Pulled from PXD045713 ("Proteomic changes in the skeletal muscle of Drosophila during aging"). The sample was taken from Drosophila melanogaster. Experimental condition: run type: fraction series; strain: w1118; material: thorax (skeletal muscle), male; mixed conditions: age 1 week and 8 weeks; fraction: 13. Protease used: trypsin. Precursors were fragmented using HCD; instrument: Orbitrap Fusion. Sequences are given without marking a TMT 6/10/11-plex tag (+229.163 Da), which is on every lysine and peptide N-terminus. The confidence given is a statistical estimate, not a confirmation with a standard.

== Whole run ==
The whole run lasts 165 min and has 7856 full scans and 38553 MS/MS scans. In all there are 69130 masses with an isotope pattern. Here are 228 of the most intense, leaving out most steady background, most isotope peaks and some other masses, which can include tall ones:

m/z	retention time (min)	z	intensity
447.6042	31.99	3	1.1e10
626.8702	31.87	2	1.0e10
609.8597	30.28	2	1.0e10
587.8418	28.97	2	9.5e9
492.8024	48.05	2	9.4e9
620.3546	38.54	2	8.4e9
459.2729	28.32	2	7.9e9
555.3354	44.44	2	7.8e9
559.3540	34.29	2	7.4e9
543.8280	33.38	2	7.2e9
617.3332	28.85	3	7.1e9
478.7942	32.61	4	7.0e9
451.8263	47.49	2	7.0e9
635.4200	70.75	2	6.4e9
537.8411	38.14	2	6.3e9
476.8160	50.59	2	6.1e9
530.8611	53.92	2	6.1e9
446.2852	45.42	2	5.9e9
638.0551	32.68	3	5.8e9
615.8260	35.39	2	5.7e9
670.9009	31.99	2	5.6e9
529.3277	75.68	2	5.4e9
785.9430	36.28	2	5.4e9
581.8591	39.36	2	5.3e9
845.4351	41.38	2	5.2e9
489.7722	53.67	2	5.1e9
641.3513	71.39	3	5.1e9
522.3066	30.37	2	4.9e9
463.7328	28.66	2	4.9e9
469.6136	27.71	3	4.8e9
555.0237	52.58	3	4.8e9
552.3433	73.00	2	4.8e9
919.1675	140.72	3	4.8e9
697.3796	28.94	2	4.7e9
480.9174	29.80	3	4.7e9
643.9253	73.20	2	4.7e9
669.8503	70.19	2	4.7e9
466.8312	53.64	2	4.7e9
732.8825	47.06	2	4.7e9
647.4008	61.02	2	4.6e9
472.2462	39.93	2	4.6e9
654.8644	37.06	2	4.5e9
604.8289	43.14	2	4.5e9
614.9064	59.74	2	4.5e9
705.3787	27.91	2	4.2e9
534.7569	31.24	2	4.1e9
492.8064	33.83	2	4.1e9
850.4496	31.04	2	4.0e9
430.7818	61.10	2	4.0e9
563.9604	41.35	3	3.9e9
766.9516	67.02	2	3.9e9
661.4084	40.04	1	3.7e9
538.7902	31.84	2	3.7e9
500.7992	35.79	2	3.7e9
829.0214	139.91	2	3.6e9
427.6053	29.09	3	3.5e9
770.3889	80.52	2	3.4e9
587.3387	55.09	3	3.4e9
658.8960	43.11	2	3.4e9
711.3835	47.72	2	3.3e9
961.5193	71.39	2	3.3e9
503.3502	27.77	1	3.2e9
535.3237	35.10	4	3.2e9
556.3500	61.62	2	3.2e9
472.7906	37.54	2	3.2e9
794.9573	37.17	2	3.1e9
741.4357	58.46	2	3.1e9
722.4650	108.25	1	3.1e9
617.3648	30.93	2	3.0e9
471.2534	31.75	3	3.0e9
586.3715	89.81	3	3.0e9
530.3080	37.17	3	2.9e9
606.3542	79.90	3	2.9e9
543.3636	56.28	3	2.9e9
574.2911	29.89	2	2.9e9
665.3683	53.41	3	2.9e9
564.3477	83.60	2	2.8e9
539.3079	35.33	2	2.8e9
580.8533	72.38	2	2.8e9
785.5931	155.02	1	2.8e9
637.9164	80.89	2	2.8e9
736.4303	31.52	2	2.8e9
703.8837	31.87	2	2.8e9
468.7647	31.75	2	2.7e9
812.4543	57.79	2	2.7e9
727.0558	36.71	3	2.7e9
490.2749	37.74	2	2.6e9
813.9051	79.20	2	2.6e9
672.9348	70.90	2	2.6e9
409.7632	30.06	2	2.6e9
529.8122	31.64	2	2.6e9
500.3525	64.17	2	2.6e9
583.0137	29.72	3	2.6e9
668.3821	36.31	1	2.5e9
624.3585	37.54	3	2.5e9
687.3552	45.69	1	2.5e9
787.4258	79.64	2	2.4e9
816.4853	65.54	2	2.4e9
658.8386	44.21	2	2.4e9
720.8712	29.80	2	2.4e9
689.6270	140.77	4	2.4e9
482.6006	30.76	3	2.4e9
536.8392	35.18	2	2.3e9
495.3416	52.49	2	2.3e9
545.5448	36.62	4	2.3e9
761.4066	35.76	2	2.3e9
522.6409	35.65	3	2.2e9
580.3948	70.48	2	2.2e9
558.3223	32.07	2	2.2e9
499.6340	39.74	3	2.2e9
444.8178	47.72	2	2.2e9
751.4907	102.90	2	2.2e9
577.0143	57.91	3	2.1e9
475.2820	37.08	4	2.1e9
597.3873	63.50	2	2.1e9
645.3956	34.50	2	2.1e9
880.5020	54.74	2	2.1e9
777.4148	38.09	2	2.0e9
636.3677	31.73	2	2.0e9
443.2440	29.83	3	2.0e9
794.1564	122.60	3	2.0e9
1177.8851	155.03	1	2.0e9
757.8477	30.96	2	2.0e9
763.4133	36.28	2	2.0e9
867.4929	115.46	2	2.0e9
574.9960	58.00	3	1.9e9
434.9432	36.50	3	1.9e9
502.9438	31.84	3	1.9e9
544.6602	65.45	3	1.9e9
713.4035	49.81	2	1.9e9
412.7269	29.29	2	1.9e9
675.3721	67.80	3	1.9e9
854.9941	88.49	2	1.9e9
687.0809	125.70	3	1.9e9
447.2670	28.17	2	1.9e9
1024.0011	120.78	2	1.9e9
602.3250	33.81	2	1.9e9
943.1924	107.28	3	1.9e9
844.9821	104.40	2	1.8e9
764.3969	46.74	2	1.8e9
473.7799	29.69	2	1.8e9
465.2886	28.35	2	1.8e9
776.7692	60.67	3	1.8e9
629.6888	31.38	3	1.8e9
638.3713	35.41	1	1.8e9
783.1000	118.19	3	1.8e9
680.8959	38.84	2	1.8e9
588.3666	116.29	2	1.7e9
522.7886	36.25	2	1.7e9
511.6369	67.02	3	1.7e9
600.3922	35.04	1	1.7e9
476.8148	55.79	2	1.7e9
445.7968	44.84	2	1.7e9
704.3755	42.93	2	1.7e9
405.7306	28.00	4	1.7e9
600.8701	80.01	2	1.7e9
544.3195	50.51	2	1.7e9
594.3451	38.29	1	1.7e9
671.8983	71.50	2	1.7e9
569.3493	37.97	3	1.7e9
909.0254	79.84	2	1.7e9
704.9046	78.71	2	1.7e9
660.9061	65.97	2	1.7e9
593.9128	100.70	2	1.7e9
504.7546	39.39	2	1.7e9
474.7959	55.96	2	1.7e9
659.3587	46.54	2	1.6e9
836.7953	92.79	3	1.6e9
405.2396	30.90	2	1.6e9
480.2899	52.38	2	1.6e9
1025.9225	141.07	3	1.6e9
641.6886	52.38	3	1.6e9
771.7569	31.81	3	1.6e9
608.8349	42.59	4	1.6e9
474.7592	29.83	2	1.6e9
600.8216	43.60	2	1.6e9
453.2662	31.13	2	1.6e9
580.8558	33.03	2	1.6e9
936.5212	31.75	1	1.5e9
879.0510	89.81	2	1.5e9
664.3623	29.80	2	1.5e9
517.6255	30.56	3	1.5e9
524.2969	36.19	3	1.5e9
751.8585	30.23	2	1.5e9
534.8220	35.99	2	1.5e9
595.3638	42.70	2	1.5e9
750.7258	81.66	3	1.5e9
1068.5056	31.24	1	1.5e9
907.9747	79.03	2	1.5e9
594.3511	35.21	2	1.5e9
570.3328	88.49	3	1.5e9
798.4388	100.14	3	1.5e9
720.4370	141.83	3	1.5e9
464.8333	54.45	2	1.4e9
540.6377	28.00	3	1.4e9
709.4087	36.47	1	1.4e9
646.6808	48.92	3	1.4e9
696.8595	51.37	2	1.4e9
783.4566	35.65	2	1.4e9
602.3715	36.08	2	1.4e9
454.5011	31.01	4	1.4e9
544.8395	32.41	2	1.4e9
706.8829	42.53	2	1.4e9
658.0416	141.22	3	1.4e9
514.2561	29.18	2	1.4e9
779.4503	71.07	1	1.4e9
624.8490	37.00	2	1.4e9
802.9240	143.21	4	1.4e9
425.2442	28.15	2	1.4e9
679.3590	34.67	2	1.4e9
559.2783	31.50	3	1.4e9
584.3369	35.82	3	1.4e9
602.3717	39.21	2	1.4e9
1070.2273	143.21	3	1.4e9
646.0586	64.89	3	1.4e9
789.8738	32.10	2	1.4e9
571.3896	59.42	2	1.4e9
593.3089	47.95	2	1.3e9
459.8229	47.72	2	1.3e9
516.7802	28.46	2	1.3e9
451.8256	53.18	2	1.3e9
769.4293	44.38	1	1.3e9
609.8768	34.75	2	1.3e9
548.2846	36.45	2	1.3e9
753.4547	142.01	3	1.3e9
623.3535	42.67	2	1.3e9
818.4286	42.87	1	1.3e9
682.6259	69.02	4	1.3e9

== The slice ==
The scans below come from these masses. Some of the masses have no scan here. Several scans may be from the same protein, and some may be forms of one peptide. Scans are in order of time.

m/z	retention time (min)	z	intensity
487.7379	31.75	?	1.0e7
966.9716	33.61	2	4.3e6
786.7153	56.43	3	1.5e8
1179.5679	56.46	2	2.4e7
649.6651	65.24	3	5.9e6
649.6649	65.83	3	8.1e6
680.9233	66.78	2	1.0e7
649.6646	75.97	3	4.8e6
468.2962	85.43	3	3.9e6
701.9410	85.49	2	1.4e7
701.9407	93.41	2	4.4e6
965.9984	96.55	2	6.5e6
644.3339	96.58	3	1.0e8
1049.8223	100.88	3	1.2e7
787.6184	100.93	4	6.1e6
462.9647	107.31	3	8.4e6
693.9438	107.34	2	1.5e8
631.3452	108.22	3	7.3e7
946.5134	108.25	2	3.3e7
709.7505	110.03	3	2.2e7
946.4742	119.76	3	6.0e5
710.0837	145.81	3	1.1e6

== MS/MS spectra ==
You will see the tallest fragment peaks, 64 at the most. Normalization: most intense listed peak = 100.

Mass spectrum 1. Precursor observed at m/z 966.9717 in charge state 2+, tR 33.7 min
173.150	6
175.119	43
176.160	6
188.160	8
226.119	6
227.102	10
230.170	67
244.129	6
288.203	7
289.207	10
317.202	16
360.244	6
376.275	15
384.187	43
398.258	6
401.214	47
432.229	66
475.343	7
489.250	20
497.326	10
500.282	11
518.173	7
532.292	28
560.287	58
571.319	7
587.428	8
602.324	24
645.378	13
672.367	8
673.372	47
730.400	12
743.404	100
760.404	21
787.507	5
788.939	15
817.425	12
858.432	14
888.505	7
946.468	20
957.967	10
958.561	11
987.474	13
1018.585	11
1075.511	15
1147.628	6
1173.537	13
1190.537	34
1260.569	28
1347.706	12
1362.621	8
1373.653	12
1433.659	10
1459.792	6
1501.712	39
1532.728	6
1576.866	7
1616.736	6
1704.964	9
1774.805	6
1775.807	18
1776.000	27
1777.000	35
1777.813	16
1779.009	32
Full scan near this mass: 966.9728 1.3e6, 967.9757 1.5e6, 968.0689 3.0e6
Candidates, best first:
  SDGAISGEEDATAVPER, probability 0.99
Protein: Golgi-specific brefeldin A-resistance guanine nucleotide exchange factor 1 (garz, A1Z8W8)
Fragment annotation:
173.150	6	?
175.119	43	y1
176.160	6	?
188.160	8	?
226.119	6	int(ATA-H2O)
227.102	10	int(PE)
230.170	67	tag ion
244.129	6	int(ATA)
288.203	7	?
289.207	10	a1
317.202	16	b1
360.244	6	?
376.275	15	?
384.187	43	y3-NH3
398.258	6	?
401.214	47	y3
432.229	66	b2
475.343	7	?
489.250	20	b3
497.326	10	?
500.282	11	y4
518.173	7	?
532.292	28	a4
560.287	58	b4
571.319	7	y5
587.428	8	?
602.324	24	?
645.378	13	a5
672.367	8	y6
673.372	47	b5
730.400	12	?
743.404	100	y7
760.404	21	b6
787.507	5	?
788.939	15	?
817.425	12	b7
858.432	14	y8
888.505	7	?
946.468	20	b8
957.967	10	precursor-H2O^2
958.561	11	?
987.474	13	y9
1018.585	11	?
1075.511	15	b9
1147.628	6	?
1173.537	13	y11
1190.537	34	b10
1260.569	28	y12
1347.706	12	?
1362.621	8	b12
1373.653	12	y13
1433.659	10	b13
1459.792	6	?
1501.712	39	y15
1532.728	6	b14
1576.866	7	?
1616.736	6	y16
1704.964	9	?
1774.805	6	?
1775.807	18	?
1776.000	27	?
1777.000	35	?
1777.813	16	?
1779.009	32	?

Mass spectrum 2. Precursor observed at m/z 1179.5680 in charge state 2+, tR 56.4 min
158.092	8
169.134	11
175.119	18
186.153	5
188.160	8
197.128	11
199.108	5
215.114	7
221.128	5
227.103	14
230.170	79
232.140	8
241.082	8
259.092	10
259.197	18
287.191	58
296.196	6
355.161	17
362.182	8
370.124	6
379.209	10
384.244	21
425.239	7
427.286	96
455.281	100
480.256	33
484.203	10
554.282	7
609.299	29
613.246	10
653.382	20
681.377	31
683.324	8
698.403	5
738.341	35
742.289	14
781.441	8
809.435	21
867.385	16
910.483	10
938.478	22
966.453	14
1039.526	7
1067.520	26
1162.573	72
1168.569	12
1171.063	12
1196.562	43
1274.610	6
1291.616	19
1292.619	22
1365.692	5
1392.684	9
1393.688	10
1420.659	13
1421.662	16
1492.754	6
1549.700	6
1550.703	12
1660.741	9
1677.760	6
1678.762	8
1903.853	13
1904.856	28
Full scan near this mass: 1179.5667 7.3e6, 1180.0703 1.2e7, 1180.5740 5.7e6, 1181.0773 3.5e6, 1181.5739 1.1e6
Candidates, best first:
  GPAPEQEEEPVVEEETFGR, probability 0.99
Protein: Ryanodine receptor (RyR, Q24498)
Fragment annotation:
158.092	8	y1-NH3
169.134	11	int(PV-CO)
175.119	18	y1
186.153	5	?
188.160	8	?
197.128	11	int(PV)
199.108	5	int(PE-CO)
215.114	7	y2-NH3
221.128	5	?
227.103	14	int(PE)
230.170	79	tag ion
232.140	8	y2
241.082	8	int(EE-H2O)
259.092	10	int(EE)
259.197	18	a1
287.191	58	b1
296.196	6	int(PVV)
355.161	17	int(PEQ)
362.182	8	y3-NH3
370.124	6	?
379.209	10	y3
384.244	21	b2
425.239	7	int(EPVV)
427.286	96	a3
455.281	100	b3
480.256	33	y4
484.203	10	int(PEQE)
554.282	7	int(PVVEE)
609.299	29	y5
613.246	10	int(PEQEE)
653.382	20	a5
681.377	31	b5
683.324	8	int(PVVEEE)
698.403	5	?
738.341	35	y6
742.289	14	int(PEQEEE)
781.441	8	a6
809.435	21	b6
867.385	16	y7
910.483	10	a7
938.478	22	b7
966.453	14	y8
1039.526	7	a8
1067.520	26	b8
1162.573	72	y10
1168.569	12	a9
1171.063	12	precursor-NH3^2
1196.562	43	b9
1274.610	6	?
1291.616	19	y11
1292.619	22	y11 13C
1365.692	5	?
1392.684	9	b11
1393.688	10	b11 13C
1420.659	13	y12
1421.662	16	y12 13C
1492.754	6	?
1549.700	6	y13
1550.703	12	?
1660.741	9	y14-NH3
1677.760	6	y14
1678.762	8	y14 13C
1903.853	13	y16
1904.856	28	y16 13C

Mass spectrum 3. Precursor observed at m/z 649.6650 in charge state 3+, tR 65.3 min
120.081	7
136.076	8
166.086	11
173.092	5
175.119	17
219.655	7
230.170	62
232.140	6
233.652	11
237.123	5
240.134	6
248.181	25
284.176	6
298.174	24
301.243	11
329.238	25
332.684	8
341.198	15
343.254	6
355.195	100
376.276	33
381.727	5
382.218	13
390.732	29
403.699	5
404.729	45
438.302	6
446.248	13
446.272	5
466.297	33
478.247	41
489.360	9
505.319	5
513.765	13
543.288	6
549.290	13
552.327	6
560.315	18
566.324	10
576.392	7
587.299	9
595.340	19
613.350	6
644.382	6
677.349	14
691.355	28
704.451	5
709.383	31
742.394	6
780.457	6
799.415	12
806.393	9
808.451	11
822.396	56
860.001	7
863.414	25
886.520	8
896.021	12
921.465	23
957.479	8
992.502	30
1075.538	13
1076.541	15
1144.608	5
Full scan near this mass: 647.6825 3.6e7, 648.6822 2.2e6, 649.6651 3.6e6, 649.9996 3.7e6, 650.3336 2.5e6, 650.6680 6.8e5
Candidates, best first:
  VHENVM(+15.99)AVMMNTLGR, probability 0.99
Protein: Ryanodine receptor (RyR, Q24498)
Fragment annotation:
120.081	7	?
136.076	8	?
166.086	11	?
173.092	5	?
175.119	17	y1
219.655	7	?
230.170	62	tag ion
232.140	6	y2
233.652	11	b2^2
237.123	5	?
240.134	6	?
248.181	25	?
284.176	6	?
298.174	24	b3^2
301.243	11	a1
329.238	25	b1
332.684	8	?
341.198	15	?
343.254	6	?
355.195	100	b4^2
376.276	33	?
381.727	5	?
382.218	13	?
390.732	29	?
403.699	5	?
404.729	45	b5^2
438.302	6	a2
446.248	13	?
446.272	5	y4
466.297	33	b2
478.247	41	b6^2
489.360	9	?
505.319	5	?
513.765	13	b7^2
543.288	6	y5-NH3
549.290	13	?
552.327	6	?
560.315	18	y5
566.324	10	?
576.392	7	?
587.299	9	?
595.340	19	b3
613.350	6	?
644.382	6	?
677.349	14	?
691.355	28	y6
704.451	5	?
709.383	31	b4
742.394	6	?
780.457	6	a5
799.415	12	?
806.393	9	?
808.451	11	b5
822.396	56	y7
860.001	7	?
863.414	25	?
886.520	8	?
896.021	12	?
921.465	23	y8
957.479	8	?
992.502	30	y9
1075.538	13	y10-CH4SO
1076.541	15	y10-CH4SO 13C
1144.608	5	?

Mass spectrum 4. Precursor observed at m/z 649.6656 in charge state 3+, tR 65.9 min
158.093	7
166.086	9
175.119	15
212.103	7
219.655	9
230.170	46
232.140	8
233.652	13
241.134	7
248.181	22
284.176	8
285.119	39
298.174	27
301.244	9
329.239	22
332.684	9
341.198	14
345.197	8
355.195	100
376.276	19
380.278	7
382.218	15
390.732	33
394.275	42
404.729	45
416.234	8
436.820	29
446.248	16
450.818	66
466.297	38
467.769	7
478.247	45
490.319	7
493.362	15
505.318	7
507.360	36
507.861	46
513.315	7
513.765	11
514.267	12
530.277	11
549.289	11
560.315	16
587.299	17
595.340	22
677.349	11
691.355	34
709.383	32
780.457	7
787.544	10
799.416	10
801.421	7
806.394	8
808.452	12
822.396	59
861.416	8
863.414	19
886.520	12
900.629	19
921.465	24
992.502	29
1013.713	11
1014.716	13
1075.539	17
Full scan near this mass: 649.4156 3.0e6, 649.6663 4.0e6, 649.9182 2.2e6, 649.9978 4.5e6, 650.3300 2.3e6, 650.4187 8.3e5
The same precursor as scan 3. Recurring here: that scan's b7^2, y1, y2, y5, y6, y7, y8 and y9.
Candidates, best first:
  VHENVM(+15.99)AVMMNTLGR, probability 0.99
Protein: Ryanodine receptor (RyR, Q24498)
Fragment annotation:
158.093	7	y1-NH3
166.086	9	?
175.119	15	y1
212.103	7	?
219.655	9	?
230.170	46	tag ion
232.140	8	y2
233.652	13	b2^2
241.134	7	?
248.181	22	?
284.176	8	?
285.119	39	?
298.174	27	b3^2
301.244	9	a1
329.239	22	b1
332.684	9	?
341.198	14	?
345.197	8	?
355.195	100	b4^2
376.276	19	?
380.278	7	?
382.218	15	?
390.732	33	?
394.275	42	?
404.729	45	b5^2
416.234	8	?
436.820	29	?
446.248	16	?
450.818	66	?
466.297	38	b2
467.769	7	?
478.247	45	b6^2
490.319	7	?
493.362	15	?
505.318	7	?
507.360	36	?
507.861	46	?
513.315	7	?
513.765	11	b7^2
514.267	12	b7^2 13C
530.277	11	?
549.289	11	?
560.315	16	y5
587.299	17	?
595.340	22	b3
677.349	11	?
691.355	34	y6
709.383	32	b4
780.457	7	a5
787.544	10	?
799.416	10	?
801.421	7	?
806.394	8	?
808.452	12	b5
822.396	59	y7
861.416	8	?
863.414	19	?
886.520	12	?
900.629	19	?
921.465	24	y8
992.502	29	y9
1013.713	11	?
1014.716	13	?
1075.539	17	y10-CH4SO

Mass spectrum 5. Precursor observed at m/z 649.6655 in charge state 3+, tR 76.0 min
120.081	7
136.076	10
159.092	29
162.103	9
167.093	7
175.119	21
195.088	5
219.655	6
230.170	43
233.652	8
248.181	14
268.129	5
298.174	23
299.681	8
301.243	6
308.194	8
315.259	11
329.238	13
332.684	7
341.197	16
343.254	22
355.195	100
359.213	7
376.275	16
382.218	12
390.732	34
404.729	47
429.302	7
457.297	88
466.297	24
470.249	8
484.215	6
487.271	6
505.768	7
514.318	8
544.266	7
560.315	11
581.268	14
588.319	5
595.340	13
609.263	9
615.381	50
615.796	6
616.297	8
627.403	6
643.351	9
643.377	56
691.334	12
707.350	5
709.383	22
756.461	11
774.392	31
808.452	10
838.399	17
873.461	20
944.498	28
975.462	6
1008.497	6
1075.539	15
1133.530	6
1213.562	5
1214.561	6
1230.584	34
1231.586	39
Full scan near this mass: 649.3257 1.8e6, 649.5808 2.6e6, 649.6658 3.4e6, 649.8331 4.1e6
Same precursor as scan 4, but 10 min later. A modification may sit on another residue here, which would move the fragments between the two sites. The peaks in common include scan 4's b3, b3^2, b4, b4^2, b5, b5^2, y1 and y5.
Candidates, best first:
  VHENVMAVMM(+15.99)NTLGR, probability 0.90
  VHENVMAVM(+15.99)MNTLGR, probability 0.05
The fragments leave the site open.
Protein: Ryanodine receptor (RyR, Q24498)
Fragment annotation, assuming the first:
120.081	7	?
136.076	10	?
159.092	29	?
162.103	9	?
167.093	7	?
175.119	21	y1
195.088	5	?
219.655	6	?
230.170	43	tag ion
233.652	8	b2^2
248.181	14	?
268.129	5	?
298.174	23	b3^2
299.681	8	?
301.243	6	a1
308.194	8	?
315.259	11	?
329.238	13	b1
332.684	7	?
341.197	16	?
343.254	22	?
355.195	100	b4^2
359.213	7	?
376.275	16	?
382.218	12	?
390.732	34	?
404.729	47	b5^2
429.302	7	?
457.297	88	?
466.297	24	b2
470.249	8	b6^2
484.215	6	?
487.271	6	?
505.768	7	b7^2
514.318	8	?
544.266	7	?
560.315	11	y5
581.268	14	?
588.319	5	?
595.340	13	b3
609.263	9	?
615.381	50	?
615.796	6	?
616.297	8	?
627.403	6	?
643.351	9	y6-CH4SO
643.377	56	?
691.334	12	?
707.350	5	y6
709.383	22	b4
756.461	11	?
774.392	31	y7-CH4SO
808.452	10	b5
838.399	17	?
873.461	20	y8-CH4SO
944.498	28	y9-CH4SO
975.462	6	?
1008.497	6	y9
1075.539	15	y10-CH4SO
1133.530	6	?
1213.562	5	?
1214.561	6	?
1230.584	34	?
1231.586	39	?

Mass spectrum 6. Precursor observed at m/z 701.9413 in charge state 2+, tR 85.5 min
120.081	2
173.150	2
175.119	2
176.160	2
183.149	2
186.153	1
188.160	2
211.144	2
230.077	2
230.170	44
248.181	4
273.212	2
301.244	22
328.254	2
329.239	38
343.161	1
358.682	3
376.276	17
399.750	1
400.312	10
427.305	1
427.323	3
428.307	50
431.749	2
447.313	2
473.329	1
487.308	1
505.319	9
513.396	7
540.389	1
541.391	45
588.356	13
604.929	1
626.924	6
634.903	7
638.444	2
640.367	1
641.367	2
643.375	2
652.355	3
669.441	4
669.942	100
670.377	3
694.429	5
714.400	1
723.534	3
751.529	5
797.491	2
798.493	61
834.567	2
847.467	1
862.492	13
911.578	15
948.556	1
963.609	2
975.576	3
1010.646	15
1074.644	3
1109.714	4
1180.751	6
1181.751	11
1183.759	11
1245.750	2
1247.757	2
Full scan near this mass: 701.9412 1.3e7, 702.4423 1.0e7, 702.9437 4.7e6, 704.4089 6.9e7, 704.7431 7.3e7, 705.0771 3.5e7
Candidates, best first:
  VVLPLM(+15.99)EK, probability 0.99
Protein: Ryanodine receptor (RyR, Q24498)
Fragment annotation:
120.081	2	?
173.150	2	?
175.119	2	?
176.160	2	?
183.149	2	?
186.153	1	?
188.160	2	?
211.144	2	?
230.077	2	?
230.170	44	tag ion
248.181	4	?
273.212	2	?
301.244	22	a1
328.254	2	?
329.239	38	b1
343.161	1	?
358.682	3	?
376.276	17	y1
399.750	1	y5-CH4SO^2
400.312	10	a2
427.305	1	?
427.323	3	?
428.307	50	b2
431.749	2	y5^2
447.313	2	?
473.329	1	?
487.308	1	y2-H2O
505.319	9	y2
513.396	7	a3
540.389	1	?
541.391	45	b3
588.356	13	y3-CH4SO
604.929	1	?
626.924	6	?
634.903	7	?
638.444	2	b4
640.367	1	?
641.367	2	?
643.375	2	?
652.355	3	y3
669.441	4	?
669.942	100	precursor-CH4SO^2
670.377	3	?
694.429	5	?
714.400	1	?
723.534	3	a5
751.529	5	b5
797.491	2	?
798.493	61	y5-CH4SO
834.567	2	b6-CH4SO
847.467	1	?
862.492	13	y5
911.578	15	y6-CH4SO
948.556	1	?
963.609	2	b7-CH4SO
975.576	3	y6
1010.646	15	y7-CH4SO
1074.644	3	y7
1109.714	4	?
1180.751	6	?
1181.751	11	?
1183.759	11	?
1245.750	2	?
1247.757	2	?

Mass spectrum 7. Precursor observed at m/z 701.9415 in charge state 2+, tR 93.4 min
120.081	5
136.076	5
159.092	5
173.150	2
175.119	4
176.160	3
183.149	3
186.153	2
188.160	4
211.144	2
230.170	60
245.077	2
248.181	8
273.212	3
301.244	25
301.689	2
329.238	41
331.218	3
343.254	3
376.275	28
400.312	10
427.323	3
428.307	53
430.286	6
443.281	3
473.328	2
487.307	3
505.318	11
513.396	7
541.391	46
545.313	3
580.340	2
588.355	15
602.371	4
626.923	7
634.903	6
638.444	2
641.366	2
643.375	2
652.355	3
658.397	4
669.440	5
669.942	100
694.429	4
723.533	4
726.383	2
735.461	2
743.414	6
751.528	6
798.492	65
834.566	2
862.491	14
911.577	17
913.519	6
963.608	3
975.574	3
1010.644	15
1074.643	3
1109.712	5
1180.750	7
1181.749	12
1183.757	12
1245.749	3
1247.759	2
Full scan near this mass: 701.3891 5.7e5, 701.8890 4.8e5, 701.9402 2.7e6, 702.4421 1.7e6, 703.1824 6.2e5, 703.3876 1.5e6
The same precursor as scan 6, but 8 min later. Recurring here: scan 6's b4, b5, y1, y2, y3, y5, y6 and y7.
Candidates, best first:
  VVLPLM(+15.99)EK, probability 0.99
Protein: Ryanodine receptor (RyR, Q24498)
Fragment annotation:
120.081	5	?
136.076	5	?
159.092	5	?
173.150	2	?
175.119	4	?
176.160	3	?
183.149	3	?
186.153	2	?
188.160	4	?
211.144	2	?
230.170	60	tag ion
245.077	2	?
248.181	8	?
273.212	3	?
301.244	25	a1
301.689	2	?
329.238	41	b1
331.218	3	?
343.254	3	?
376.275	28	y1
400.312	10	a2
427.323	3	?
428.307	53	b2
430.286	6	?
443.281	3	?
473.328	2	?
487.307	3	y2-H2O
505.318	11	y2
513.396	7	a3
541.391	46	b3
545.313	3	?
580.340	2	?
588.355	15	y3-CH4SO
602.371	4	?
626.923	7	?
634.903	6	?
638.444	2	b4
641.366	2	?
643.375	2	?
652.355	3	y3
658.397	4	?
669.440	5	?
669.942	100	precursor-CH4SO^2
694.429	4	?
723.533	4	a5
726.383	2	?
735.461	2	?
743.414	6	?
751.528	6	b5
798.492	65	y5-CH4SO
834.566	2	b6-CH4SO
862.491	14	y5
911.577	17	y6-CH4SO
913.519	6	?
963.608	3	b7-CH4SO
975.574	3	y6
1010.644	15	y7-CH4SO
1074.643	3	y7
1109.712	5	?
1180.750	7	?
1181.749	12	?
1183.757	12	?
1245.749	3	?
1247.759	2	?

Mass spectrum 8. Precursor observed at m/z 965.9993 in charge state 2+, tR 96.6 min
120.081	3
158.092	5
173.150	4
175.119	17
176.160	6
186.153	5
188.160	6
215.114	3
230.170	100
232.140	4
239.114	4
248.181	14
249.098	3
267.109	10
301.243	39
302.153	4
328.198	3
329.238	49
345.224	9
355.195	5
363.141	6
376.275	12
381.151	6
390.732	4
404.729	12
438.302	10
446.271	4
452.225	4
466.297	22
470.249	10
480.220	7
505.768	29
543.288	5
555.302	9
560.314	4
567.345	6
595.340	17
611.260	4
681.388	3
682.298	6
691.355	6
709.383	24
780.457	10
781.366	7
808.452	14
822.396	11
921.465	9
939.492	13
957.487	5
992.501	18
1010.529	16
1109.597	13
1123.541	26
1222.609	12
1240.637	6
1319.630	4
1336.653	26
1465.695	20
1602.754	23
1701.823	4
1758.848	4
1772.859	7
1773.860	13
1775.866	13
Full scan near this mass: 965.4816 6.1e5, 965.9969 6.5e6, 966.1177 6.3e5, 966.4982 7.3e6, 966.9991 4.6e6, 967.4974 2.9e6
Against scan 3, the neutral mass is about 15.99 Da lighter. Shared peaks include that scan's y1, y2, y4, y5, y6, y7, y8 and y9. Moved by the same mass, divided by the ion's charge: that scan's b7^2 to 505.768.
Candidates, best first:
  VHENVMAVMMNTLGR, probability 0.99
Protein: Ryanodine receptor (RyR, Q24498)
Fragment annotation:
120.081	3	?
158.092	5	y1-NH3
173.150	4	?
175.119	17	y1
176.160	6	?
186.153	5	?
188.160	6	?
215.114	3	y2-NH3
230.170	100	tag ion
232.140	4	y2
239.114	4	int(HE-CO)
248.181	14	?
249.098	3	int(HE-H2O)
267.109	10	int(HE)
301.243	39	a1
302.153	4	int(VMA)
328.198	3	y3-NH3
329.238	49	b1
345.224	9	y3
355.195	5	?
363.141	6	int(HEN-H2O)
376.275	12	?
381.151	6	int(HEN)
390.732	4	?
404.729	12	?
438.302	10	a2
446.271	4	y4
452.225	4	y8-H2O^2
466.297	22	b2
470.249	10	?
480.220	7	int(HENV)
505.768	29	b7^2
543.288	5	y5-NH3
555.302	9	b8^2
560.314	4	y5
567.345	6	a3
595.340	17	b3
611.260	4	?
681.388	3	a4
682.298	6	?
691.355	6	y6
709.383	24	b4
780.457	10	a5
781.366	7	?
808.452	14	b5
822.396	11	y7
921.465	9	y8
939.492	13	b6
957.487	5	precursor-NH3^2
992.501	18	y9
1010.529	16	b7
1109.597	13	b8
1123.541	26	y10
1222.609	12	y11
1240.637	6	b9
1319.630	4	y12-NH3
1336.653	26	y12
1465.695	20	y13
1602.754	23	y14
1701.823	4	?
1758.848	4	?
1772.859	7	?
1773.860	13	?
1775.866	13	?

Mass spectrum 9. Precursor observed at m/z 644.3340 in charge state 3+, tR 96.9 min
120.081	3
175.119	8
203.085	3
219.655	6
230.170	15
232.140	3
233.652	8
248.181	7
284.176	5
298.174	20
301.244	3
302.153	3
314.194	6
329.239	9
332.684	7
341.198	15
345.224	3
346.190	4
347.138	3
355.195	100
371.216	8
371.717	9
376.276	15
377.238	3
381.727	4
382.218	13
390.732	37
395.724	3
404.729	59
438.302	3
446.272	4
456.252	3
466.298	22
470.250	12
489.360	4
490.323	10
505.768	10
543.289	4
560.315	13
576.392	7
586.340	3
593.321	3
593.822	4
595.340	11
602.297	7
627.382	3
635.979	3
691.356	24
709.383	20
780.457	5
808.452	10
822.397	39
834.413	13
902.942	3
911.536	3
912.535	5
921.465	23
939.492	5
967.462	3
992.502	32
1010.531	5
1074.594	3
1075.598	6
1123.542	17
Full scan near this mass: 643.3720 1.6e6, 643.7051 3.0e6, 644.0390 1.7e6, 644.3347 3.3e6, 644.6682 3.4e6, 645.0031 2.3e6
Same neutral mass as scan 8, in a different charge state and at about the same time. The peaks in common include that scan's y3, y4, y5, y6, y7, y8, y9 and y10.
Candidates, best first:
  VHENVMAVMMNTLGR, probability 0.99
Protein: Ryanodine receptor (RyR, Q24498)
Fragment annotation:
120.081	3	?
175.119	8	y1
203.085	3	int(MA)
219.655	6	?
230.170	15	tag ion
232.140	3	y2
233.652	8	b2^2
248.181	7	?
284.176	5	?
298.174	20	b3^2
301.244	3	a1
302.153	3	int(VMA)
314.194	6	?
329.239	9	b1
332.684	7	?
341.198	15	?
345.224	3	y3
346.190	4	b4-H2O^2
347.138	3	int(MNT)
355.195	100	b4^2
371.216	8	?
371.717	9	?
376.276	15	?
377.238	3	?
381.727	4	?
382.218	13	?
390.732	37	?
395.724	3	b5-H2O^2
404.729	59	b5^2
438.302	3	a2
446.272	4	y4
456.252	3	?
466.298	22	b2
470.250	12	b6^2
489.360	4	?
490.323	10	?
505.768	10	b7^2
543.289	4	y5-NH3
560.315	13	y5
576.392	7	?
586.340	3	?
593.321	3	?
593.822	4	?
595.340	11	b3
602.297	7	?
627.382	3	?
635.979	3	?
691.356	24	y6
709.383	20	b4
780.457	5	a5
808.452	10	b5
822.397	39	y7
834.413	13	?
902.942	3	?
911.536	3	?
912.535	5	?
921.465	23	y8
939.492	5	b6
967.462	3	?
992.502	32	y9
1010.531	5	b7
1074.594	3	?
1075.598	6	?
1123.542	17	y10

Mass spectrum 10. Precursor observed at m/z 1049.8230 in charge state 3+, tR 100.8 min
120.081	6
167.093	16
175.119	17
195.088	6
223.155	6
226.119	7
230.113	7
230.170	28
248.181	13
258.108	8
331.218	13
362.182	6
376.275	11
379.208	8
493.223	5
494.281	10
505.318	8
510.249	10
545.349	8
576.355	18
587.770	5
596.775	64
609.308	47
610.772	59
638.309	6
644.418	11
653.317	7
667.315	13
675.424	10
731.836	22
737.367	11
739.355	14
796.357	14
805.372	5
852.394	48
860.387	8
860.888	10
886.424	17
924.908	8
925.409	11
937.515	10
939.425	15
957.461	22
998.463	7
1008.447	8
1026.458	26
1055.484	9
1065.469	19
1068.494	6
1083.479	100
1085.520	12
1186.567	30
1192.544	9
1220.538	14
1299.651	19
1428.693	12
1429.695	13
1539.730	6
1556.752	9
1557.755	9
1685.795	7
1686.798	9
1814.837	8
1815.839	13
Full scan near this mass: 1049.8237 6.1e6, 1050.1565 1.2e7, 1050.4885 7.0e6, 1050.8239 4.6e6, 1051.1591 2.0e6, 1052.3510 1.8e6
Candidates, best first:
  TYDQDSSGHIEEQELTQAFTQMGFR, probability 0.99
Protein: GH27120p (Pef, Q7K2L7)
Fragment annotation:
120.081	6	immonium F
167.093	16	int(GH-CO)
175.119	17	y1
195.088	6	int(GH)
223.155	6	?
226.119	7	?
230.113	7	int(TQ)
230.170	28	tag ion
248.181	13	?
258.108	8	int(EQ)
331.218	13	b1
362.182	6	y3-NH3
376.275	11	?
379.208	8	y3
493.223	5	y4-NH3
494.281	10	b2
505.318	8	?
510.249	10	y4
545.349	8	?
576.355	18	?
587.770	5	?
596.775	64	?
609.308	47	b3
610.772	59	b9^2
638.309	6	y5
644.418	11	?
653.317	7	?
667.315	13	b10^2
675.424	10	?
731.836	22	b11^2
737.367	11	b4
739.355	14	y6
796.357	14	b12^2
805.372	5	?
852.394	48	b5
860.387	8	b13^2
860.888	10	b13^2 13C
886.424	17	y7
924.908	8	b14^2
925.409	11	b14^2 13C
937.515	10	?
939.425	15	b6
957.461	22	y8
998.463	7	a7
1008.447	8	b7-H2O
1026.458	26	b7
1055.484	9	a8
1065.469	19	b8-H2O
1068.494	6	y9-NH3
1083.479	100	b8
1085.520	12	y9
1186.567	30	y10
1192.544	9	a9
1220.538	14	b9
1299.651	19	y11
1428.693	12	y12
1429.695	13	y12 13C
1539.730	6	y13-NH3
1556.752	9	y13
1557.755	9	y13 13C
1685.795	7	y14
1686.798	9	y14 13C
1814.837	8	y15
1815.839	13	y15 13C

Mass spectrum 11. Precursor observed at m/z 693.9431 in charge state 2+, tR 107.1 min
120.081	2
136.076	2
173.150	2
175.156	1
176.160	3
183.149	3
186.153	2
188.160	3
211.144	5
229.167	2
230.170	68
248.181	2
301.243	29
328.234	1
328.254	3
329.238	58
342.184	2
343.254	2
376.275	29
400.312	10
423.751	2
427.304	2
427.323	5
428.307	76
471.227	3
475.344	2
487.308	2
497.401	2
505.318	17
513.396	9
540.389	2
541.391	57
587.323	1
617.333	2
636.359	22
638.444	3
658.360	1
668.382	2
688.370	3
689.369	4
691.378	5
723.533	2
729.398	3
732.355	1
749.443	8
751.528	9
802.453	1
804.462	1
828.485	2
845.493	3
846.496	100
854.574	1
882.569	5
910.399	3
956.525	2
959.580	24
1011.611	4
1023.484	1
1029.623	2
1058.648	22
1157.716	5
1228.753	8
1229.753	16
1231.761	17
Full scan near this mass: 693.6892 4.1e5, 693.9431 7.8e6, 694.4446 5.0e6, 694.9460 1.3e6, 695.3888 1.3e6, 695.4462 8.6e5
Relative to scan 6, the neutral mass is about 16.00 Da lighter. Shared peaks include scan 6's b1, b2, b3, b4, b5, y1 and y2. Moved by the same mass, divided by the ion's charge: scan 6's y3 to 636.359, y5 to 846.496, y5^2 to 423.751, y6 to 959.580, y7 to 1058.648.
Candidates, best first:
  VVLPLMEK, probability 0.99
Protein: Ryanodine receptor (RyR, Q24498)
Fragment annotation:
120.081	2	?
136.076	2	?
173.150	2	?
175.156	1	?
176.160	3	?
183.149	3	int(LP-CO)
186.153	2	?
188.160	3	?
211.144	5	int(LP)
229.167	2	?
230.170	68	tag ion
248.181	2	?
301.243	29	a1
328.234	1	?
328.254	3	?
329.238	58	b1
342.184	2	int(PLM)
343.254	2	?
376.275	29	y1
400.312	10	a2
423.751	2	y5^2
427.304	2	?
427.323	5	?
428.307	76	b2
471.227	3	int(PLME)
475.344	2	?
487.308	2	y2-H2O
497.401	2	?
505.318	17	y2
513.396	9	a3
540.389	2	?
541.391	57	b3
587.323	1	?
617.333	2	?
636.359	22	y3
638.444	3	b4
658.360	1	?
668.382	2	?
688.370	3	?
689.369	4	?
691.378	5	?
723.533	2	a5
729.398	3	?
732.355	1	?
749.443	8	y4
751.528	9	b5
802.453	1	?
804.462	1	?
828.485	2	y5-H2O
845.493	3	?
846.496	100	y5
854.574	1	a6
882.569	5	b6
910.399	3	?
956.525	2	?
959.580	24	y6
1011.611	4	b7
1023.484	1	?
1029.623	2	?
1058.648	22	y7
1157.716	5	?
1228.753	8	?
1229.753	16	?
1231.761	17	?

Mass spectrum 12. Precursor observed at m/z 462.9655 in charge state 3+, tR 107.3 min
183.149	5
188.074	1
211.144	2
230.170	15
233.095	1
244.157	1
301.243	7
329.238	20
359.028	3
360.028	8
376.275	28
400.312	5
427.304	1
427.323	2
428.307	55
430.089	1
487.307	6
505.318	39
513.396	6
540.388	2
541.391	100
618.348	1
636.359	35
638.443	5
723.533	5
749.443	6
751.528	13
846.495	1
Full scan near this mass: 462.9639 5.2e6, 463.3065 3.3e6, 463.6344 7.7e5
Same neutral mass as scan 11, in a different charge state and at about the same time. Shared peaks include scan 11's b3, b4, b5, y1, y2, y3, y4 and y5.
Candidates, best first:
  VVLPLMEK, probability 0.99
Protein: Ryanodine receptor (RyR, Q24498)
Fragment annotation:
183.149	5	int(LP-CO)
188.074	1	?
211.144	2	int(LP)
230.170	15	tag ion
233.095	1	?
244.157	1	y2-H2O^2
301.243	7	a1
329.238	20	b1
359.028	3	?
360.028	8	?
376.275	28	y1
400.312	5	a2
427.304	1	?
427.323	2	?
428.307	55	b2
430.089	1	?
487.307	6	y2-H2O
505.318	39	y2
513.396	6	a3
540.388	2	?
541.391	100	b3
618.348	1	y3-H2O
636.359	35	y3
638.443	5	b4
723.533	5	a5
749.443	6	y4
751.528	13	b5
846.495	1	y5

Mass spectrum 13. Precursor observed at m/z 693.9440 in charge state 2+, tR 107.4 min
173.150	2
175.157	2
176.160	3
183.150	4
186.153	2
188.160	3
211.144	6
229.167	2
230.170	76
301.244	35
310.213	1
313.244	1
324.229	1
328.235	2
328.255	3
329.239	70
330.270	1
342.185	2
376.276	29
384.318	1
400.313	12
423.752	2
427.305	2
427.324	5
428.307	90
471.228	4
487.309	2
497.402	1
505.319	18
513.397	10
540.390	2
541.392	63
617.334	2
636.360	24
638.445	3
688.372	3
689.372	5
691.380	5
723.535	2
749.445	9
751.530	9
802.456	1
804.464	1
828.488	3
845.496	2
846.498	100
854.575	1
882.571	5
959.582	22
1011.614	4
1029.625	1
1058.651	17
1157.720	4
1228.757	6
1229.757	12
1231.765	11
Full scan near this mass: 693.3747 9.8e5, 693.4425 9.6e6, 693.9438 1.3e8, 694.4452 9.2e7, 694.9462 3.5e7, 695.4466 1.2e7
Same neutral mass as scan 12, at another charge and at about the same time. The peaks in common include scan 12's b3, b4, b5, y1, y2, y3, y4 and y5.
Candidates, best first:
  VVLPLMEK, probability 0.99
Protein: Ryanodine receptor (RyR, Q24498)
Fragment annotation:
173.150	2	?
175.157	2	?
176.160	3	?
183.150	4	int(LP-CO)
186.153	2	?
188.160	3	?
211.144	6	int(LP)
229.167	2	?
230.170	76	tag ion
301.244	35	a1
310.213	1	int(VLP)
313.244	1	?
324.229	1	int(LPL)
328.235	2	?
328.255	3	?
329.239	70	b1
330.270	1	?
342.185	2	int(PLM)
376.276	29	y1
384.318	1	?
400.313	12	a2
423.752	2	y5^2
427.305	2	?
427.324	5	?
428.307	90	b2
471.228	4	int(PLME)
487.309	2	y2-H2O
497.402	1	?
505.319	18	y2
513.397	10	a3
540.390	2	?
541.392	63	b3
617.334	2	?
636.360	24	y3
638.445	3	b4
688.372	3	?
689.372	5	?
691.380	5	?
723.535	2	a5
749.445	9	y4
751.530	9	b5
802.456	1	?
804.464	1	?
828.488	3	y5-H2O
845.496	2	?
846.498	100	y5
854.575	1	a6
882.571	5	b6
959.582	22	y6
1011.614	4	b7
1029.625	1	?
1058.651	17	y7
1157.720	4	?
1228.757	6	?
1229.757	12	?
1231.765	11	?

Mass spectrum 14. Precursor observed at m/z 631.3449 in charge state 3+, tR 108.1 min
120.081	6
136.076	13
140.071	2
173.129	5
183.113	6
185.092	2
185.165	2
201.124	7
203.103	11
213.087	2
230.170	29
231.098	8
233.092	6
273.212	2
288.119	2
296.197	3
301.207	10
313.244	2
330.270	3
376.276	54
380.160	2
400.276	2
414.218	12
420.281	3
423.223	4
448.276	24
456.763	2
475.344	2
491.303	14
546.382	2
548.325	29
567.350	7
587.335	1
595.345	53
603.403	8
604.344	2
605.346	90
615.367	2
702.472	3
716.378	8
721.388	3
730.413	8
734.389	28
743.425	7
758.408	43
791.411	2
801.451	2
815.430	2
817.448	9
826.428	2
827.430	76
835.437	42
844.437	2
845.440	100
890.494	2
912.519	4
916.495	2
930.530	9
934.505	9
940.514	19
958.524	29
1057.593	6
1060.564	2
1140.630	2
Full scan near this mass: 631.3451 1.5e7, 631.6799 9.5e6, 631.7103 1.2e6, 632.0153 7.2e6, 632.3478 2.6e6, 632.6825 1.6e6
Candidates, best first:
  AFFYSIVTEGGDK, probability 0.99
Protein: Ryanodine receptor (RyR, Q24498)
Fragment annotation:
120.081	6	immonium F
136.076	13	immonium Y
140.071	2	?
173.129	5	int(SI-CO)
183.113	6	int(SI-H2O)
185.092	2	?
185.165	2	?
201.124	7	int(SI)
203.103	11	int(TE-CO)
213.087	2	int(TE-H2O)
230.170	29	tag ion
231.098	8	int(TE)
233.092	6	?
273.212	2	a1
288.119	2	int(TEG)
296.197	3	?
301.207	10	b1
313.244	2	?
330.270	3	?
376.276	54	y1
380.160	2	?
400.276	2	?
414.218	12	?
420.281	3	a2
423.223	4	?
448.276	24	b2
456.763	2	?
475.344	2	?
491.303	14	y2
546.382	2	?
548.325	29	y3
567.350	7	a3
587.335	1	y4-H2O
595.345	53	b3
603.403	8	?
604.344	2	?
605.346	90	y4
615.367	2	?
702.472	3	?
716.378	8	y5-H2O
721.388	3	?
730.413	8	a4
734.389	28	y5
743.425	7	?
758.408	43	b4
791.411	2	?
801.451	2	?
815.430	2	?
817.448	9	a5
826.428	2	?
827.430	76	b5-H2O
835.437	42	y6
844.437	2	?
845.440	100	b5
890.494	2	?
912.519	4	?
916.495	2	y7-H2O
930.530	9	a6
934.505	9	y7
940.514	19	b6-H2O
958.524	29	b6
1057.593	6	b7
1060.564	2	?
1140.630	2	b8-H2O

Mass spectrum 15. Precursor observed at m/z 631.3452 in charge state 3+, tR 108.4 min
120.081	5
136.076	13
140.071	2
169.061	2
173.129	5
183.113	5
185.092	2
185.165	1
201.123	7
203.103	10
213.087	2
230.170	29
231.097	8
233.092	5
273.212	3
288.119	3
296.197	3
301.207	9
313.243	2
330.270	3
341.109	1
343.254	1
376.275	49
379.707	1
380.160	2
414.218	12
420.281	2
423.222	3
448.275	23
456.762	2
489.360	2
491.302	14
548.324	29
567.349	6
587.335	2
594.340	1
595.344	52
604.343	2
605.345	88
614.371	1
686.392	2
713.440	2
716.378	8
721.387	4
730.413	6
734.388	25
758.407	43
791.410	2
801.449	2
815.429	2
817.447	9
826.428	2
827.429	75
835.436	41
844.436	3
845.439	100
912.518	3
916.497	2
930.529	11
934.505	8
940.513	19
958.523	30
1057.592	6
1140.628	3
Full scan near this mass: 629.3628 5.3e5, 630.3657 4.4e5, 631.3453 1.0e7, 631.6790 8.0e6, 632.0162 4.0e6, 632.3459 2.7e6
Same precursor as scan 14 and at about the same time. Shared peaks include scan 14's b7, y1, y2, y3, y4, y5, y6 and y7.
Candidates, best first:
  AFFYSIVTEGGDK, probability 0.99
Protein: Ryanodine receptor (RyR, Q24498)
Fragment annotation:
120.081	5	immonium F
136.076	13	immonium Y
140.071	2	?
169.061	2	?
173.129	5	int(SI-CO)
183.113	5	int(SI-H2O)
185.092	2	?
185.165	1	?
201.123	7	int(SI)
203.103	10	int(TE-CO)
213.087	2	int(TE-H2O)
230.170	29	tag ion
231.097	8	int(TE)
233.092	5	?
273.212	3	a1
288.119	3	int(TEG)
296.197	3	?
301.207	9	b1
313.243	2	?
330.270	3	?
341.109	1	?
343.254	1	?
376.275	49	y1
379.707	1	?
380.160	2	?
414.218	12	?
420.281	2	a2
423.222	3	?
448.275	23	b2
456.762	2	?
489.360	2	?
491.302	14	y2
548.324	29	y3
567.349	6	a3
587.335	2	y4-H2O
594.340	1	?
595.344	52	b3
604.343	2	?
605.345	88	y4
614.371	1	?
686.392	2	?
713.440	2	?
716.378	8	y5-H2O
721.387	4	?
730.413	6	a4
734.388	25	y5
758.407	43	b4
791.410	2	?
801.449	2	?
815.429	2	?
817.447	9	a5
826.428	2	?
827.429	75	b5-H2O
835.436	41	y6
844.436	3	?
845.439	100	b5
912.518	3	?
916.497	2	y7-H2O
930.529	11	a6
934.505	8	y7
940.513	19	b6-H2O
958.523	30	b6
1057.592	6	b7
1140.628	3	b8-H2O

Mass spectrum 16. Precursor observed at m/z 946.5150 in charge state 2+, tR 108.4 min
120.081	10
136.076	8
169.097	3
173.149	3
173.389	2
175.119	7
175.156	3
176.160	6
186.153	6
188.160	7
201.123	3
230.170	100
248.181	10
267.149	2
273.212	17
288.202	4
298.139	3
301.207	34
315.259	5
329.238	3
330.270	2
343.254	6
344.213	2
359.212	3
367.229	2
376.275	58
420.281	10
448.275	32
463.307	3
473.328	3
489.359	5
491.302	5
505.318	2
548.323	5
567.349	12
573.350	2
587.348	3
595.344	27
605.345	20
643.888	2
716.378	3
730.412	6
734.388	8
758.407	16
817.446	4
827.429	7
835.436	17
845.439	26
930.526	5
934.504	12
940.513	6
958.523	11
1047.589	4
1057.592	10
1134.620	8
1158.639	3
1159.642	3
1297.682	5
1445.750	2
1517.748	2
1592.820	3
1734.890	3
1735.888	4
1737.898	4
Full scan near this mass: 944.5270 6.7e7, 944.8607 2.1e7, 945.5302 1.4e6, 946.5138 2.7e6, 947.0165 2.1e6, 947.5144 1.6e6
The same neutral mass as scan 15, in a different charge state and at about the same time. The peaks in common include scan 15's b7, y1, y2, y3, y4, y5, y6 and y7.
Candidates, best first:
  AFFYSIVTEGGDK, probability 0.99
Protein: Ryanodine receptor (RyR, Q24498)
Fragment annotation:
120.081	10	immonium F
136.076	8	immonium Y
169.097	3	?
173.149	3	?
173.389	2	?
175.119	7	?
175.156	3	?
176.160	6	?
186.153	6	?
188.160	7	?
201.123	3	int(SI)
230.170	100	tag ion
248.181	10	?
267.149	2	?
273.212	17	a1
288.202	4	?
298.139	3	?
301.207	34	b1
315.259	5	?
329.238	3	?
330.270	2	?
343.254	6	?
344.213	2	?
359.212	3	?
367.229	2	?
376.275	58	y1
420.281	10	a2
448.275	32	b2
463.307	3	?
473.328	3	?
489.359	5	?
491.302	5	y2
505.318	2	?
548.323	5	y3
567.349	12	a3
573.350	2	?
587.348	3	?
595.344	27	b3
605.345	20	y4
643.888	2	?
716.378	3	y5-H2O
730.412	6	a4
734.388	8	y5
758.407	16	b4
817.446	4	a5
827.429	7	b5-H2O
835.436	17	y6
845.439	26	b5
930.526	5	a6
934.504	12	y7
940.513	6	b6-H2O
958.523	11	b6
1047.589	4	y8
1057.592	10	b7
1134.620	8	y9
1158.639	3	b8
1159.642	3	b8 13C
1297.682	5	y10
1445.750	2	?
1517.748	2	?
1592.820	3	?
1734.890	3	?
1735.888	4	?
1737.898	4	?

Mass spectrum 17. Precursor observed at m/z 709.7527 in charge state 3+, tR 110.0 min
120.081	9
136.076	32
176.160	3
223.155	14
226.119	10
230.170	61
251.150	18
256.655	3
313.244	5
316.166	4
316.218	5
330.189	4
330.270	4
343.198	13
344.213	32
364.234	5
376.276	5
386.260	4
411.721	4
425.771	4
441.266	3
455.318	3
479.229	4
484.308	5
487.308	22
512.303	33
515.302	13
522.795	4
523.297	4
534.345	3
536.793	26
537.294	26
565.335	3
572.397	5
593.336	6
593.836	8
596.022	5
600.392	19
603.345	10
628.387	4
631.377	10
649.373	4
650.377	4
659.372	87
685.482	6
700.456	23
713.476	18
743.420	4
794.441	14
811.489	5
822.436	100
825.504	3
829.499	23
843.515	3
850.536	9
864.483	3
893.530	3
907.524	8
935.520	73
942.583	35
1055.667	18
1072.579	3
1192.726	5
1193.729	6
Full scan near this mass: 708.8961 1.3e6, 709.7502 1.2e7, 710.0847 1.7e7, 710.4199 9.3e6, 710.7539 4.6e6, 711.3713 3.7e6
Candidates, best first:
  NPAFYIHLIEKPQV, probability 0.99
Protein: Glycine N-methyltransferase (Gnmt, Q9VG42)
Fragment annotation:
120.081	9	immonium F
136.076	32	immonium Y
176.160	3	?
223.155	14	int(IH-CO)
226.119	10	int(PQ)
230.170	61	tag ion
251.150	18	int(IH)
256.655	3	?
313.244	5	?
316.166	4	int(PAF)
316.218	5	a1
330.189	4	?
330.270	4	?
343.198	13	y3
344.213	32	b1
364.234	5	int(IHL)
376.276	5	?
386.260	4	?
411.721	4	?
425.771	4	?
441.266	3	b2
455.318	3	int(KP)
479.229	4	int(PAFY)
484.308	5	a3
487.308	22	int(EK)
512.303	33	b3
515.302	13	?
522.795	4	?
523.297	4	?
534.345	3	?
536.793	26	b7^2
537.294	26	b7^2 13C
565.335	3	?
572.397	5	?
593.336	6	b8^2
593.836	8	b8^2 13C
596.022	5	?
600.392	19	int(IEK)
603.345	10	?
628.387	4	?
631.377	10	a4
649.373	4	?
650.377	4	?
659.372	87	b4
685.482	6	?
700.456	23	y4
713.476	18	int(LIEK)
743.420	4	?
794.441	14	a5
811.489	5	y5-H2O
822.436	100	b5
825.504	3	?
829.499	23	y5
843.515	3	?
850.536	9	?
864.483	3	?
893.530	3	?
907.524	8	a6
935.520	73	b6
942.583	35	y6
1055.667	18	y7
1072.579	3	b7
1192.726	5	y8
1193.729	6	y8 13C

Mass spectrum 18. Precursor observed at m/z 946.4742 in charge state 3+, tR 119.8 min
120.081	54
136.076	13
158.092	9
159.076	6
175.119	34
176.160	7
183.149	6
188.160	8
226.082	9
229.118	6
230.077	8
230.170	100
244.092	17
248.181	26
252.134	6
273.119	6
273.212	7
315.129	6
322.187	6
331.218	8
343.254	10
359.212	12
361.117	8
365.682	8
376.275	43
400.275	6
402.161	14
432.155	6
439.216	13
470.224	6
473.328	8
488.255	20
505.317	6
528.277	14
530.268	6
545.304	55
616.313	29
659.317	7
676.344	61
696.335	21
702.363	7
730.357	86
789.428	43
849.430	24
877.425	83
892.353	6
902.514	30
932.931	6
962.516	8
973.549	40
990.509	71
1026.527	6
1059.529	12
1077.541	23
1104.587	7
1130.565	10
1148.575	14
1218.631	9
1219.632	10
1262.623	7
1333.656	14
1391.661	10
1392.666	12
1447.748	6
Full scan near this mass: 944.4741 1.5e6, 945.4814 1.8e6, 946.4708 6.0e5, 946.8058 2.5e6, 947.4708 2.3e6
Candidates, best first:
  EEQNFISANEIDNMALIMPTATR, probability 0.99
Protein: Ryanodine receptor (RyR, Q24498)
Fragment annotation:
120.081	54	immonium F
136.076	13	?
158.092	9	y1-NH3
159.076	6	int(SA)
175.119	34	y1
176.160	7	?
183.149	6	?
188.160	8	?
226.082	9	int(NE-H2O)
229.118	6	int(ID)
230.077	8	int(DN)
230.170	100	tag ion
244.092	17	int(NE)
248.181	26	?
252.134	6	?
273.119	6	int(SAN)
273.212	7	?
315.129	6	int(ANE)
322.187	6	?
331.218	8	a1
343.254	10	?
359.212	12	b1
361.117	8	int(DNM)
365.682	8	?
376.275	43	?
400.275	6	?
402.161	14	int(SANE)
432.155	6	int(DNMA)
439.216	13	?
470.224	6	?
473.328	8	?
488.255	20	b2
505.317	6	?
528.277	14	y5-NH3
530.268	6	?
545.304	55	y5
616.313	29	b3
659.317	7	y6-NH3
676.344	61	y6
696.335	21	?
702.363	7	a4
730.357	86	b4
789.428	43	y7
849.430	24	a5
877.425	83	b5
892.353	6	?
902.514	30	y8
932.931	6	?
962.516	8	a6
973.549	40	y9
990.509	71	b6
1026.527	6	?
1059.529	12	b7-H2O
1077.541	23	b7
1104.587	7	y10
1130.565	10	b8-H2O
1148.575	14	b8
1218.631	9	y11
1219.632	10	y11 13C
1262.623	7	b9
1333.656	14	y12
1391.661	10	b10
1392.666	12	b10 13C
1447.748	6	?

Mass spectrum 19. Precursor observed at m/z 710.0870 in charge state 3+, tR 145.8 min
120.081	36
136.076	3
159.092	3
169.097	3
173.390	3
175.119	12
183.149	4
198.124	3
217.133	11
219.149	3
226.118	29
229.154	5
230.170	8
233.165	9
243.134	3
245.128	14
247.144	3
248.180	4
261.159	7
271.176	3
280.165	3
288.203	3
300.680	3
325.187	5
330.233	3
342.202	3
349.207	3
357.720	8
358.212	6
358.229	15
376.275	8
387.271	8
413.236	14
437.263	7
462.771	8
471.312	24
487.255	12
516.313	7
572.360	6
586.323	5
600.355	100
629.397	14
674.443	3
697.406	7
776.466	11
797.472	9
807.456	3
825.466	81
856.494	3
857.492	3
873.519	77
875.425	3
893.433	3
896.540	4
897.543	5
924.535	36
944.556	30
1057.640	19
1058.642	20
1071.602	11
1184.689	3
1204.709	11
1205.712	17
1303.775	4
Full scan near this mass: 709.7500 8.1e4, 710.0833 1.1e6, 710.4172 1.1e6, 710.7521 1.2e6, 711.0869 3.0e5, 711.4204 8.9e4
Candidates, best first:
  QIEPQVFLAPFLEVIR, probability 0.99
Protein: Golgi-specific brefeldin A-resistance guanine nucleotide exchange factor 1 (garz, A1Z8W8)
Fragment annotation:
120.081	36	immonium F
136.076	3	?
159.092	3	?
169.097	3	int(AP)
173.390	3	?
175.119	12	y1
183.149	4	?
198.124	3	int(PQ-CO)
217.133	11	int(PF-CO)
219.149	3	int(VF-CO)
226.118	29	int(PQ)
229.154	5	?
230.170	8	tag ion
233.165	9	int(FL-CO)
243.134	3	int(IE)
245.128	14	int(PF)
247.144	3	int(VF)
248.180	4	?
261.159	7	int(FL)
271.176	3	y2-NH3
280.165	3	?
288.203	3	y2
300.680	3	?
325.187	5	int(PQV)
330.233	3	a1
342.202	3	int(LEV)
349.207	3	?
357.720	8	?
358.212	6	int(PFL)
358.229	15	b1
376.275	8	?
387.271	8	y3
413.236	14	?
437.263	7	y7^2
462.771	8	?
471.312	24	b2
487.255	12	int(PFLE)
516.313	7	y4
572.360	6	a3
586.323	5	int(PFLEV)
600.355	100	b3
629.397	14	y5
674.443	3	?
697.406	7	b4
776.466	11	y6
797.472	9	a5
807.456	3	b5-H2O
825.466	81	b5
856.494	3	y7-NH3
857.492	3	?
873.519	77	y7
875.425	3	?
893.433	3	?
896.540	4	a6
897.543	5	?
924.535	36	b6
944.556	30	y8
1057.640	19	y9
1058.642	20	y9 13C
1071.602	11	b7
1184.689	3	b8
1204.709	11	y10
1205.712	17	y10 13C
1303.775	4	y11

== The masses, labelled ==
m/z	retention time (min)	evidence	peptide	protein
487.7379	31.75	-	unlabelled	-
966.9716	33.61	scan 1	SDGAISGEEDATAVPER	garz
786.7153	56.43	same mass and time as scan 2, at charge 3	GPAPEQEEEPVVEEETFGR	RyR
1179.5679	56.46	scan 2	GPAPEQEEEPVVEEETFGR	RyR
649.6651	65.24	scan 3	VHENVM(+15.99)AVMMNTLGR	RyR
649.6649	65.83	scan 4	VHENVM(+15.99)AVMMNTLGR	RyR
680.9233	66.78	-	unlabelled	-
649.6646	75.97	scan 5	VHENVMAVMM(+15.99)NTLGR (site uncertain)	RyR
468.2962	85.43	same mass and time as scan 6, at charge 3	VVLPLM(+15.99)EK	RyR
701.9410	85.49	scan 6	VVLPLM(+15.99)EK	RyR
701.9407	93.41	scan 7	VVLPLM(+15.99)EK	RyR
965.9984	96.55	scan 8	VHENVMAVMMNTLGR	RyR
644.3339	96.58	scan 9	VHENVMAVMMNTLGR	RyR
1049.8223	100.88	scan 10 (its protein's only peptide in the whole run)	TYDQDSSGHIEEQELTQAFTQMGFR	Pef (rests on one peptide)
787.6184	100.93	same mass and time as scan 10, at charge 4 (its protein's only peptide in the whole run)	TYDQDSSGHIEEQELTQAFTQMGFR	Pef (rests on one peptide)
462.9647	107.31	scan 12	VVLPLMEK	RyR
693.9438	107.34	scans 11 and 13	VVLPLMEK	RyR
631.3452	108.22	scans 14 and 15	AFFYSIVTEGGDK	RyR
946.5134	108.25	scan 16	AFFYSIVTEGGDK	RyR
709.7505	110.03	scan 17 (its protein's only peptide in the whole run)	NPAFYIHLIEKPQV	Gnmt (rests on one peptide)
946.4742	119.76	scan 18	EEQNFISANEIDNMALIMPTATR	RyR
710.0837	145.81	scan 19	QIEPQVFLAPFLEVIR	garz

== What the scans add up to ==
- Scans 1 and 19: 2 peptides of Golgi-specific brefeldin A-resistance guanine nucleotide exchange factor 1 (garz, A1Z8W8). These scans cover residues 60-75 and 1256-1272 of its 1983 residues.
- Scans 2, 3, 4, 5, 6, 7, 8, 9, 11, 12, 13, 14, 15, 16 and 18: 5 peptides of Ryanodine receptor (RyR, Q24498). These scans cover residues 2270-2284, 3106-3113, 3563-3585, 4346-4358 and 4488-4506 of its 5127 residues.